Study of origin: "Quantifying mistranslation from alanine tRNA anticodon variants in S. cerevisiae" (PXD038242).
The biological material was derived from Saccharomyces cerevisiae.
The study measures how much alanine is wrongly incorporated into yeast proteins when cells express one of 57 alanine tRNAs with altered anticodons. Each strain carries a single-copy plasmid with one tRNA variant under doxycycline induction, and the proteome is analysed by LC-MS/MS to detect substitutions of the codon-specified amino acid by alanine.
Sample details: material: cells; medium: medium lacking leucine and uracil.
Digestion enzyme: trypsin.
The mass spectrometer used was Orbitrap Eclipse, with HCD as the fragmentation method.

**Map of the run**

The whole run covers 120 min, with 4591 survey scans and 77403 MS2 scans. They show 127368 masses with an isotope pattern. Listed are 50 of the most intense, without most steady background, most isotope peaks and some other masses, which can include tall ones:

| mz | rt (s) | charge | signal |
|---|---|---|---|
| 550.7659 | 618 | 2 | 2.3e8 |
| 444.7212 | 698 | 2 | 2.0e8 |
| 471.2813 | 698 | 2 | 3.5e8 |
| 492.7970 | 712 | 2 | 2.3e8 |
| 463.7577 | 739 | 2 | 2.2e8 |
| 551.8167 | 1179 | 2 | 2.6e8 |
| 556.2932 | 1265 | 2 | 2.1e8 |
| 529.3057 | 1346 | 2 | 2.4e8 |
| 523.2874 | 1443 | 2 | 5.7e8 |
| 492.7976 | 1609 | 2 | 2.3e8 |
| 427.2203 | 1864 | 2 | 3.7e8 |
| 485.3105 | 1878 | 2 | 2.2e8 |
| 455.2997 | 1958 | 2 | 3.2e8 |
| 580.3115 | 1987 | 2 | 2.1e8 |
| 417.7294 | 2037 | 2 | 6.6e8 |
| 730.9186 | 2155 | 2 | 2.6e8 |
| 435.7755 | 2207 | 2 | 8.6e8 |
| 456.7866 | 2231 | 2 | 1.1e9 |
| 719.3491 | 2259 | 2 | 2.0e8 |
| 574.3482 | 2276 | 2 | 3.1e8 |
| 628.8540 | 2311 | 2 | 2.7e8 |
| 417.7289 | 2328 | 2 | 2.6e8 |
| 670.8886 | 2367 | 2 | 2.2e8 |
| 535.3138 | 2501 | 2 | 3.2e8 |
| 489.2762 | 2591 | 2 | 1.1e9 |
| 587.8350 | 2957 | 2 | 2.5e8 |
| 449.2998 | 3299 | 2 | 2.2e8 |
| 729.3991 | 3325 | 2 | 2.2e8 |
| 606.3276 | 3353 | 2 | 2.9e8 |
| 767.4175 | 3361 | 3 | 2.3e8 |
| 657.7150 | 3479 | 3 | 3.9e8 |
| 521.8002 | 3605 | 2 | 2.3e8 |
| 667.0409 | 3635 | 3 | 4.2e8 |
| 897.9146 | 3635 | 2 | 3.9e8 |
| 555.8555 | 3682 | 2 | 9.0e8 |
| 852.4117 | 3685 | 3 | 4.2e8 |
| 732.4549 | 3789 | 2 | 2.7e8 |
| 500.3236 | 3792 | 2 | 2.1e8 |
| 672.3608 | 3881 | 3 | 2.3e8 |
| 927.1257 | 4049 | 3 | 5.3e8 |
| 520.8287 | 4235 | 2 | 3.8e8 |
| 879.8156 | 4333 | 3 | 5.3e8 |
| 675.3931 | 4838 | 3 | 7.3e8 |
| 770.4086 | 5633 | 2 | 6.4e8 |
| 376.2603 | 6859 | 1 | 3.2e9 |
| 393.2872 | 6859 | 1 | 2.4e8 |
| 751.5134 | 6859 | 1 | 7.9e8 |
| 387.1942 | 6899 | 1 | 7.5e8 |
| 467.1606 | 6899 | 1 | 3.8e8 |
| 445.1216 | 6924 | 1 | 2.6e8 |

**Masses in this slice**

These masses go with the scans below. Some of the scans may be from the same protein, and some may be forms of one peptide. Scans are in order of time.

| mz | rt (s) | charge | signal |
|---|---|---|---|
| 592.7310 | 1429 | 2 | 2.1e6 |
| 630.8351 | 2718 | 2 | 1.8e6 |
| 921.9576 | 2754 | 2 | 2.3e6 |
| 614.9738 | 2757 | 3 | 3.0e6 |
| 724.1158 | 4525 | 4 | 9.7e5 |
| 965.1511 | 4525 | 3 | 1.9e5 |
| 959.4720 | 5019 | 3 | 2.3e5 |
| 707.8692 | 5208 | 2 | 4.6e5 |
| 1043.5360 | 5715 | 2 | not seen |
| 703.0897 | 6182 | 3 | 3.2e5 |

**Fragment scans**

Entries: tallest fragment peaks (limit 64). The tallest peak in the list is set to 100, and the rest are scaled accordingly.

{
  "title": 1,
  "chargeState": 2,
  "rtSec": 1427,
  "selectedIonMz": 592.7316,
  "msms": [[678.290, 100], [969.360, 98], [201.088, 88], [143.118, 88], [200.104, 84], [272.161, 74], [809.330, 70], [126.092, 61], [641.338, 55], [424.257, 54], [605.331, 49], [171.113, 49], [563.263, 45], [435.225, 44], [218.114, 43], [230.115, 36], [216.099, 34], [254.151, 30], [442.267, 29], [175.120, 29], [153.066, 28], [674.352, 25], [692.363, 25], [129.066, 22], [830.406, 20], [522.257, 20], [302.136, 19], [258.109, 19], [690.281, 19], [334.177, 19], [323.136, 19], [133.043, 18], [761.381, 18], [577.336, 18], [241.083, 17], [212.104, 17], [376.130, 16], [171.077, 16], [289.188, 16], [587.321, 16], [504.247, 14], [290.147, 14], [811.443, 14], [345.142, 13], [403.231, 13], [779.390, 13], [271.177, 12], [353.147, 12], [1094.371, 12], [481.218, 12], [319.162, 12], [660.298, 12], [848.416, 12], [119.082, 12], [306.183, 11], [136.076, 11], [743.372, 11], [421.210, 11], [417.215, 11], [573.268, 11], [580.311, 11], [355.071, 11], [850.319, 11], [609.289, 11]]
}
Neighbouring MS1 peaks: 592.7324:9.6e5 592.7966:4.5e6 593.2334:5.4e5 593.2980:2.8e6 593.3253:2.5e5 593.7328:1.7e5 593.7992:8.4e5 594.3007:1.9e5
Assigned peaks: {"175.120": "y1 +R", "290.147": "y2 +D", "403.231": "y3 +L", "563.263": "y4 +C[+57.0215]", "678.290": "y5 +D", "809.330": "y6 +M", "969.360": "y7 +C[+57.0215]", "216.099": "b2 +TN", "376.130": "b3 +C[+57.0215]", "133.043": "C(cam) immonium"}
First choice: TNC[+57.0215]MDC[+57.0215]LDR
Probability: 99%
Runners-up: none

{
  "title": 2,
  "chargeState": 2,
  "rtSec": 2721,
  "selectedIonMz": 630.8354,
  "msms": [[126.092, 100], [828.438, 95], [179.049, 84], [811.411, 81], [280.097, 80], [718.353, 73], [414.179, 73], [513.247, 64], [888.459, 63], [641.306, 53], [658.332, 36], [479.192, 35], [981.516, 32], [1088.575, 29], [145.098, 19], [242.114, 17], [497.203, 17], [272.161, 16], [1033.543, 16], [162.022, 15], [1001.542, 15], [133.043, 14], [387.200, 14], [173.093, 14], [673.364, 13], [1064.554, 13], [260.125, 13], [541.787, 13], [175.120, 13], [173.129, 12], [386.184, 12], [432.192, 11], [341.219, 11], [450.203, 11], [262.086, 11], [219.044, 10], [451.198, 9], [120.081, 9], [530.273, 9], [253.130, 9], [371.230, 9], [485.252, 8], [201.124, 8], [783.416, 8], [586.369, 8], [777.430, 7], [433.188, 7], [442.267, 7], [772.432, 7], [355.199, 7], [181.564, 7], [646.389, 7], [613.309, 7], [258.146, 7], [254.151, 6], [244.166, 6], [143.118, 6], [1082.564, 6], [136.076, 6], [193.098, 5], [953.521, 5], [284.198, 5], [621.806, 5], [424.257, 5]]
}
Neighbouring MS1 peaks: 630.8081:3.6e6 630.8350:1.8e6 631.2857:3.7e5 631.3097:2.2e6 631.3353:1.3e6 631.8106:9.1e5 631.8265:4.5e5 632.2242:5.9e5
Assigned peaks: {"175.120": "y1 +R", "387.200": "y3 +PD", "718.353": "y6 +SPF", "888.459": "y7 +K[+42.0106]", "1001.542": "y8 +I", "1088.575": "y9 +S", "173.093": "b2 +TA", "260.125": "b3 +S", "272.161": "b5²⁺ +IK[+42.0106]", "242.114": "b3-H2O", "355.199": "b4-H2O", "145.098": "a2", "371.230": "int. SIK[+42.0106]", "442.267": "int. ASIK[+42.0106]", "120.081": "F immonium", "126.092": "K(ac)-NH3 immonium", "143.118": "K(ac) immonium"}
First choice: TASIK[+42.0106]SPFPDR
Probability: 99%
Runners-up: none

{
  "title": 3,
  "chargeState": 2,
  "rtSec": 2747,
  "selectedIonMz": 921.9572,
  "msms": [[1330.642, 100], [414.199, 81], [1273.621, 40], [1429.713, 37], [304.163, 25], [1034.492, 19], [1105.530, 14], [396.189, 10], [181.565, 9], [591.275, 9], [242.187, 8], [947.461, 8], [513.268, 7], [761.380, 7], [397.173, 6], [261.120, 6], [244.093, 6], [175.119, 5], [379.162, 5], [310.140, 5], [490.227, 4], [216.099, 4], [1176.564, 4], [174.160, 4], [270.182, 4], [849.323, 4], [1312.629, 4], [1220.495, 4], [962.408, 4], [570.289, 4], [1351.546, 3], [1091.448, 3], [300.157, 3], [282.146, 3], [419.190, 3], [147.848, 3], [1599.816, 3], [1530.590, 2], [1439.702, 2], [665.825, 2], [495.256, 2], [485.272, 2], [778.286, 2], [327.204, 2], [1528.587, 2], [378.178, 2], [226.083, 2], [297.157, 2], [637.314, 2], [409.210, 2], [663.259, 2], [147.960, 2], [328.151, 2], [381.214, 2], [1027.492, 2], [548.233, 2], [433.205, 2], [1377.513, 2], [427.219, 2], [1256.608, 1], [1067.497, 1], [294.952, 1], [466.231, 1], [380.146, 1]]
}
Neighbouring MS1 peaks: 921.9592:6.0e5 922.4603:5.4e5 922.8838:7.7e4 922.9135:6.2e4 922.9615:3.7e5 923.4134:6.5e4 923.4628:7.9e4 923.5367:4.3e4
Assigned peaks: {"175.119": "y1 +R", "304.163": "y2 +E", "419.190": "y3 +D", "490.227": "y4 +A", "591.275": "y5 +T", "761.380": "y6 +K[+42.0106]", "947.461": "y7 +W", "1034.492": "y8 +S", "1105.530": "y9 +A", "1176.564": "y10 +A", "1273.621": "y11 +P", "637.314": "y11²⁺", "1330.642": "y12 +G", "665.825": "y12²⁺", "1429.713": "y13 +V", "1599.816": "y14 +K[+42.0106]", "244.093": "b2 +NE", "414.199": "b3 +K[+42.0106]", "513.268": "b4 +V", "570.289": "b5 +G", "1312.629": "y12-H2O", "226.083": "b2-H2O", "396.189": "b3-H2O", "397.173": "b3-NH3", "495.256": "b4-H2O", "216.099": "a2", "485.272": "a4", "242.187": "int. K[+42.0106]V-CO", "270.182": "int. K[+42.0106]V", "282.146": "int. EK[+42.0106]-H2O", "297.157": "int. GPAA", "300.157": "int. EK[+42.0106]", "327.204": "int. K[+42.0106]VG"}
First choice: NEK[+42.0106]VGPAASWK[+42.0106]TADER
Probability: 90%
Runners-up: none

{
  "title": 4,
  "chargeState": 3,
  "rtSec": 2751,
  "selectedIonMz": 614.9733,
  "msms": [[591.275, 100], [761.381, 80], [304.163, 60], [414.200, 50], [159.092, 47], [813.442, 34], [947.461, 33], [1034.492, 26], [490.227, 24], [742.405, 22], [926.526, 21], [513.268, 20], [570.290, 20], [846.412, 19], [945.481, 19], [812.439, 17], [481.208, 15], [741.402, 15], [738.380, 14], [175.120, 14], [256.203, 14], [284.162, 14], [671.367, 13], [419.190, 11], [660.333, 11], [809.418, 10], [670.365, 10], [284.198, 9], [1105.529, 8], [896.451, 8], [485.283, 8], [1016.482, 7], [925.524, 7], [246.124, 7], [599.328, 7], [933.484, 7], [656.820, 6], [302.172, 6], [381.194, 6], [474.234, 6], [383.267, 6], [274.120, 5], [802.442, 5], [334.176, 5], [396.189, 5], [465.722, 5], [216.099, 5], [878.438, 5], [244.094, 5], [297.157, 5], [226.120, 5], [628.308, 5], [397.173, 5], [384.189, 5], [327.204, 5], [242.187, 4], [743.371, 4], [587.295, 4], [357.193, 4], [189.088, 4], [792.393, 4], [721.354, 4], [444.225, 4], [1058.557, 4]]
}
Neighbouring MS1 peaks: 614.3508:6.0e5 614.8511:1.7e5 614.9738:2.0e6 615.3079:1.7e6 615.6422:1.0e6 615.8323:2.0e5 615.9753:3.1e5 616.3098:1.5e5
The same neutral mass as scan 3, in a different charge state and at about the same time. Shared peaks include that scan's y2, y3, y4, y5, y6, y7, y8 and y9.
Assigned peaks: {"175.120": "y1 +R", "304.163": "y2 +E", "419.190": "y3 +D", "490.227": "y4 +A", "591.275": "y5 +T", "761.381": "y6 +K[+42.0106]", "381.194": "y6²⁺", "947.461": "y7 +W", "474.234": "y7²⁺", "1034.492": "y8 +S", "1105.529": "y9 +A", "244.094": "b2 +NE", "414.200": "b3 +K[+42.0106]", "513.268": "b4 +V", "570.290": "b5 +G", "334.176": "b6²⁺ +P", "738.380": "b7 +A", "809.418": "b8 +A", "896.451": "b9 +S", "743.371": "y6-H2O", "465.722": "y7-NH3²⁺", "1016.482": "y8-H2O", "628.308": "y11-H2O²⁺", "656.820": "y12-H2O²⁺", "396.189": "b3-H2O", "397.173": "b3-NH3", "721.354": "b7-NH3", "792.393": "b8-NH3", "878.438": "b9-H2O", "216.099": "a2", "226.120": "int. GPA", "246.124": "int. SW-CO", "274.120": "int. SW", "297.157": "int. GPAA", "327.204": "int. K[+42.0106]VG", "357.193": "int. WK[+42.0106]", "444.225": "int. SWK[+42.0106]", "159.092": "W immonium"}
First choice: NEK[+42.0106]VGPAASWK[+42.0106]TADER
Probability: 90%
Runners-up: none

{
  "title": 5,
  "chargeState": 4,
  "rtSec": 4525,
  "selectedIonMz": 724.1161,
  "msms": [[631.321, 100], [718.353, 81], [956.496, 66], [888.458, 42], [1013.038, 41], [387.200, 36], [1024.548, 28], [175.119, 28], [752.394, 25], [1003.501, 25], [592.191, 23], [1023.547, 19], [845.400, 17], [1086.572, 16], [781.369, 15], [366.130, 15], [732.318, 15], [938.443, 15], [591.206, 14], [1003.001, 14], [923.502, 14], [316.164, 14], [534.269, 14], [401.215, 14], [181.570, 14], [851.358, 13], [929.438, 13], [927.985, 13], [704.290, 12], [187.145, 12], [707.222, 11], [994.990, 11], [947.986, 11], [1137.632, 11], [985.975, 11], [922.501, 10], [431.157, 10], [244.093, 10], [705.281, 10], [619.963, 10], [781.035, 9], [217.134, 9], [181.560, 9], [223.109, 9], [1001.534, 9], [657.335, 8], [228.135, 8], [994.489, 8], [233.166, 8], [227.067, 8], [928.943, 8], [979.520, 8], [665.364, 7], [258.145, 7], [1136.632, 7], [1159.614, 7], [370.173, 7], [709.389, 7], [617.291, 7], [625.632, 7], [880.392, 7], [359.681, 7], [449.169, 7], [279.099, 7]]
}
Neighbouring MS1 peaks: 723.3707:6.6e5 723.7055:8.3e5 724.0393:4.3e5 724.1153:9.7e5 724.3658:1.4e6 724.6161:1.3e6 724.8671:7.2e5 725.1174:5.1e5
Relative to scan 2, the neutral mass is about 1632.78 Da heavier. The peaks in common include that scan's y1, y3, y6, y7 and y8.
Assigned peaks: {"175.119": "y1 +R", "387.200": "y3 +PD", "534.269": "y4 +F", "631.321": "y5 +P", "316.164": "y5²⁺", "718.353": "y6 +S", "359.681": "y6²⁺", "888.458": "y7 +K[+42.0106]", "1001.534": "y8 +I", "1159.614": "y10 +AS", "927.985": "y16²⁺", "956.496": "y17²⁺ +G", "1013.038": "y18²⁺ +L", "1086.572": "y19²⁺ +F", "244.093": "b2 +QD", "1003.501": "b18²⁺", "370.173": "y3-NH3", "947.986": "y17-NH3²⁺", "227.067": "b2-NH3", "591.206": "b5-H2O", "592.191": "b5-NH3", "704.290": "b6-H2O", "705.281": "b6-NH3", "851.358": "b7-H2O", "938.443": "b17-NH3²⁺", "994.489": "b18-H2O²⁺", "228.135": "int. LGG", "258.145": "int. K[+42.0106]S", "279.099": "int. YD", "366.130": "int. DSY", "994.990": "b18-H2O²⁺ iso1"}
First choice: QDSYDLFLGGFRPHTASIK[+42.0106]SPFPDR
Probability: 99%
Runners-up: none

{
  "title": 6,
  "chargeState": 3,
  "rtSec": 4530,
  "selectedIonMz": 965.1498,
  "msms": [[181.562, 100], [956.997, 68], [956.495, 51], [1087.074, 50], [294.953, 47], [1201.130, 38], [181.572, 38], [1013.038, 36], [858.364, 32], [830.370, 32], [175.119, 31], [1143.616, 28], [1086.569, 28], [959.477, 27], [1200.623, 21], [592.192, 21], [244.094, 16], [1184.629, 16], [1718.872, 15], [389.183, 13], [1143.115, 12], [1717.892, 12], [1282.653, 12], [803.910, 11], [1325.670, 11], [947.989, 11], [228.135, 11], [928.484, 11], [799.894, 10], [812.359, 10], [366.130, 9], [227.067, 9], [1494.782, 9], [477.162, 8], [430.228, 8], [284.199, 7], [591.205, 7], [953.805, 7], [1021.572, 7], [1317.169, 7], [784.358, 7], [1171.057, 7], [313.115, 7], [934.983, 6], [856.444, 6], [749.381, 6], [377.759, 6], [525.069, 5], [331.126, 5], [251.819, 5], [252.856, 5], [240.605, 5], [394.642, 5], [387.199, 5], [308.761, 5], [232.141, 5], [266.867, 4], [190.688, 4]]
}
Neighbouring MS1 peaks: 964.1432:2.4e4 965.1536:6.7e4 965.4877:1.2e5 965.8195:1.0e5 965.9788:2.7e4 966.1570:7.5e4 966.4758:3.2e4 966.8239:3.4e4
Same neutral mass as scan 5, in a different charge state and at about the same time. Shared peaks include scan 5's b2, y1, y3, y17²⁺, y18²⁺ and y19²⁺.
Assigned peaks: {"175.119": "y1 +R", "387.199": "y3 +PD", "1494.782": "y13", "956.495": "y17²⁺", "1013.038": "y18²⁺ +L", "1086.569": "y19²⁺ +F", "1143.115": "y20²⁺ +L", "1200.623": "y21²⁺ +D", "1325.670": "y23²⁺ +SY", "244.094": "b2 +QD", "331.126": "b3 +S", "947.989": "y17-NH3²⁺", "1317.169": "y23-NH3²⁺", "227.067": "b2-NH3", "313.115": "b3-H2O", "477.162": "b4-NH3", "591.205": "b5-H2O", "592.192": "b5-NH3", "959.477": "parent-NH3³⁺", "228.135": "int. LGG", "366.130": "int. DSY", "956.997": "y17²⁺ iso1", "1087.074": "y19²⁺ iso1", "1143.616": "y20²⁺ iso1", "1201.130": "y21²⁺ iso1"}
First choice: QDSYDLFLGGFRPHTASIK[+42.0106]SPFPDR
Probability: 90%
Runners-up: none

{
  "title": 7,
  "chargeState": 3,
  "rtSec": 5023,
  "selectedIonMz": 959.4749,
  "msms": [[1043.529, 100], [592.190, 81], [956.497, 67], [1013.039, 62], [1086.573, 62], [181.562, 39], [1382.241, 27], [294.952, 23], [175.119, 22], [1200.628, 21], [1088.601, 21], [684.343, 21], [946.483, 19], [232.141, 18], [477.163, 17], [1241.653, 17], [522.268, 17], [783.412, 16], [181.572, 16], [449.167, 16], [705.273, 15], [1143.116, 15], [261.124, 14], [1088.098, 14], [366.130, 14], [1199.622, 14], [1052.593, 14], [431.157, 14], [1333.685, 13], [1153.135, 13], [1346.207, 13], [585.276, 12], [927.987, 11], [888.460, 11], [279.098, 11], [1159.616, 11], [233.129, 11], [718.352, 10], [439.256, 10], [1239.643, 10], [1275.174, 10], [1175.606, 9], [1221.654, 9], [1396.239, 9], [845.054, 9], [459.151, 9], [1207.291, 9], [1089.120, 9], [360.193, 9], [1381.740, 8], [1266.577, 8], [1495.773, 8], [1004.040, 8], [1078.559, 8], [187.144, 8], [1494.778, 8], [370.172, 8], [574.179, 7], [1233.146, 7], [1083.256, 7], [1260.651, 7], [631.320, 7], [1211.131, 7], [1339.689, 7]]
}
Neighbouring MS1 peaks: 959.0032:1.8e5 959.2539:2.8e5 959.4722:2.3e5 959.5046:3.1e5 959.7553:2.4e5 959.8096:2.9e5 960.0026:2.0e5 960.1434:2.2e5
Against scan 6, this peptide measures about 17.02 Da lighter. Recurring here: scan 6's y1, y13, y17²⁺, y18²⁺, y19²⁺, y20²⁺ and y21²⁺.
Assigned peaks: {"175.119": "y1 +R", "631.320": "y5", "718.352": "y6 +S", "888.460": "y7 +K[+42.0106]", "1159.616": "y10 +ASI", "1260.651": "y11 +T", "1494.778": "y13 +PH", "927.987": "y16²⁺ +GFR", "956.497": "y17²⁺ +G", "1013.039": "y18²⁺ +L", "1086.573": "y19²⁺ +F", "1143.116": "y20²⁺ +L", "1200.628": "y21²⁺ +D", "477.163": "b4", "592.190": "b5 +D", "705.273": "b6 +L", "370.172": "y3-NH3", "1004.040": "y18-H2O²⁺", "459.151": "b4-H2O", "574.179": "b5-H2O", "449.167": "a4", "279.098": "int. YD", "366.130": "int. DSY", "1495.773": "y13 iso1"}
First choice: [-17.0265]-QDSYDLFLGGFRPHTASIK[+42.0106]SPFPDR
Probability: 99%
Runners-up: none

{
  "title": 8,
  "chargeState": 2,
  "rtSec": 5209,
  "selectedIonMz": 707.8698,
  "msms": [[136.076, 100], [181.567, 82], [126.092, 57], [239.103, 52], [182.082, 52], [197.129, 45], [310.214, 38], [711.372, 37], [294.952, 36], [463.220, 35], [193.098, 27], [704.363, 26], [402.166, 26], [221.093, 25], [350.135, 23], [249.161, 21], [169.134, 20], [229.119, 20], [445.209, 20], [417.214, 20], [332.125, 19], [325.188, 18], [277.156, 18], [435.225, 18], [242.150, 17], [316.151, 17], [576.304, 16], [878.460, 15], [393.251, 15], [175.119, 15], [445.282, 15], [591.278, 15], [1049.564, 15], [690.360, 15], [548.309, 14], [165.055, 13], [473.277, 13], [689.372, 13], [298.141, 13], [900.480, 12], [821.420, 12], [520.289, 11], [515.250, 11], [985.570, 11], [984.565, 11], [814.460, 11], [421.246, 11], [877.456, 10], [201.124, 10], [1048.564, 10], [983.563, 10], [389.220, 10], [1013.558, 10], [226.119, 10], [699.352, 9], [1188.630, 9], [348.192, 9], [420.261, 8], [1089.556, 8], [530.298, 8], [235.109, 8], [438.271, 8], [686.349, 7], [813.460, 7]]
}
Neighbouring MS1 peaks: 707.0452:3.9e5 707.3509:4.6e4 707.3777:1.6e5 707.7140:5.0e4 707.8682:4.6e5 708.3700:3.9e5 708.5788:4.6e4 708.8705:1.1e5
Assigned peaks: {"182.082": "y1 +Y", "239.103": "y2 +G", "402.166": "y3 +Y", "515.250": "y4 +I", "711.372": "y6 +PV", "229.119": "b2 +ID", "316.151": "b3 +S", "463.220": "b4 +F", "576.304": "b5 +I", "704.363": "b6 +Q", "900.480": "b8 +PV", "221.093": "y2-H2O", "298.141": "b3-H2O", "445.209": "b4-H2O", "686.349": "b6-H2O", "201.124": "a2", "435.225": "a4", "548.309": "a5", "699.352": "parent-NH3²⁺", "310.214": "int. PVI", "325.188": "int. QPV", "332.125": "int. DSF-H2O", "348.192": "int. SFI", "350.135": "int. DSF", "389.220": "int. FIQ", "438.271": "int. IQPV", "473.277": "int. PVIY", "530.298": "int. PVIYG", "136.076": "Y immonium"}
First choice: IDSFIQPVIYGY
Probability: 99%
Runners-up: none

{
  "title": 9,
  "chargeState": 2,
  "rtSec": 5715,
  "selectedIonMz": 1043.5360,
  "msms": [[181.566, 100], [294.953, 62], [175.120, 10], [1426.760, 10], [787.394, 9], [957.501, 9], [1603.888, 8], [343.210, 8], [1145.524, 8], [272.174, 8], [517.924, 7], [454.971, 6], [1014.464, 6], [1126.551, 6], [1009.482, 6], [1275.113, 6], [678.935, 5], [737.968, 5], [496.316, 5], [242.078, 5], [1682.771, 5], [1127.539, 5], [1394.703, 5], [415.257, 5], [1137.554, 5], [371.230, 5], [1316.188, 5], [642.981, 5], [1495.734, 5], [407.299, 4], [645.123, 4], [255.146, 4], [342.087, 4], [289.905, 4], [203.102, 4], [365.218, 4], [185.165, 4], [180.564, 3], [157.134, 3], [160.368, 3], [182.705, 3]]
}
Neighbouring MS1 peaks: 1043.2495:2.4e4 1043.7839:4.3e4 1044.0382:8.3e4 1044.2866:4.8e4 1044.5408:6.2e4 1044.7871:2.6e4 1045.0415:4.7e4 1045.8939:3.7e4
Assigned peaks: no ion series assigned
First choice: no confident match

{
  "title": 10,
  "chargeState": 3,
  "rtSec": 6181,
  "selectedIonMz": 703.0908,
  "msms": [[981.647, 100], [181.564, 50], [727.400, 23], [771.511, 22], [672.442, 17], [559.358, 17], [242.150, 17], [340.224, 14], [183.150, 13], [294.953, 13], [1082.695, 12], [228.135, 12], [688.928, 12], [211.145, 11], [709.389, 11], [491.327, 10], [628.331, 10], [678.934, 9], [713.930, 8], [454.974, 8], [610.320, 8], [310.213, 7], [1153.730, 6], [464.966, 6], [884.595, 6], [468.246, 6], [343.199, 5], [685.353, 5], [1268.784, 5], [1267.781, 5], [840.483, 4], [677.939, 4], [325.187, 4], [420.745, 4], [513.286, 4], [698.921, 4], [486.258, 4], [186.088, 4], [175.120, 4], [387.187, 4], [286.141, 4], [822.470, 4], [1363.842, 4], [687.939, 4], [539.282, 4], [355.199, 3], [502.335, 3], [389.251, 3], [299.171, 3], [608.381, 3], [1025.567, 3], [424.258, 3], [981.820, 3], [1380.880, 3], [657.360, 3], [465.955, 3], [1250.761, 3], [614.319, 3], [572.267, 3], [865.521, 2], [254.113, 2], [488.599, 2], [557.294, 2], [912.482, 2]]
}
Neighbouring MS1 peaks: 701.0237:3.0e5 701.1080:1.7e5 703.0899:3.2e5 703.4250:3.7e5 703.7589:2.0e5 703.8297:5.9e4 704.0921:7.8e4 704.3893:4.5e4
Assigned peaks: {"175.120": "y1 +R", "389.251": "y3 +IT", "502.335": "y4 +L", "559.358": "y5 +G", "672.442": "y6 +L", "771.511": "y7 +V", "884.595": "y8 +I", "981.647": "y9 +P", "491.327": "y9²⁺", "1082.695": "y10 +T", "1153.730": "y11 +A", "1267.781": "y12 +N", "242.150": "b2 +AK[+42.0106]", "343.199": "b3 +T", "557.294": "b5 +VD", "628.331": "b6 +A", "727.400": "b7 +V", "840.483": "b8 +L", "420.745": "b8²⁺", "1025.567": "b10 +NA", "513.286": "b10²⁺", "1363.842": "y13-NH3", "325.187": "b3-H2O", "424.258": "b4-H2O", "539.282": "b5-H2O", "610.320": "b6-H2O", "709.389": "b7-H2O", "355.199": "b7-H2O²⁺", "822.470": "b8-H2O", "183.150": "int. PI-CO", "186.088": "int. NA", "211.145": "int. PI", "228.135": "int. LN", "286.141": "int. VDA", "299.171": "int. LNA", "310.213": "int. PIV", "387.187": "int. TVDA", "486.258": "int. K[+42.0106]TVD", "1268.784": "y12 iso1"}
First choice: AK[+42.0106]TVDAVLNATPIVLGLITR
Probability: 98%
Runners-up: none

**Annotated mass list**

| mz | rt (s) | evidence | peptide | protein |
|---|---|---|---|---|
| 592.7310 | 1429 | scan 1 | TNC[+57.0215]MDC[+57.0215]LDR | SAC1 |
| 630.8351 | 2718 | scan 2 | TASIK[+42.0106]SPFPDR | SAC1 |
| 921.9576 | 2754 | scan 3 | NEK[+42.0106]VGPAASWK[+42.0106]TADER | SAC1 |
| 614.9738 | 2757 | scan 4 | NEK[+42.0106]VGPAASWK[+42.0106]TADER | SAC1 |
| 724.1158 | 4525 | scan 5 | QDSYDLFLGGFRPHTASIK[+42.0106]SPFPDR | SAC1 |
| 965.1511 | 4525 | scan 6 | QDSYDLFLGGFRPHTASIK[+42.0106]SPFPDR | SAC1 |
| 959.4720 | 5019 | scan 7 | [-17.0265]-QDSYDLFLGGFRPHTASIK[+42.0106]SPFPDR | SAC1 |
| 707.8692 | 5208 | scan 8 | IDSFIQPVIYGY | SAC1 |
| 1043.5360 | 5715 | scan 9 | unknown | - |
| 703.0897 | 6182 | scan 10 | AK[+42.0106]TVDAVLNATPIVLGLITR | SAC1 |

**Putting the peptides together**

- Scans 1, 2, 3, 4, 5, 6, 7, 8 and 10: 6 peptides of Phosphatidylinositol-3-phosphatase SAC1 (SAC1, P32368). These scans cover residues 139-154, 175-206, 390-398 and 495-519 of its 623 residues.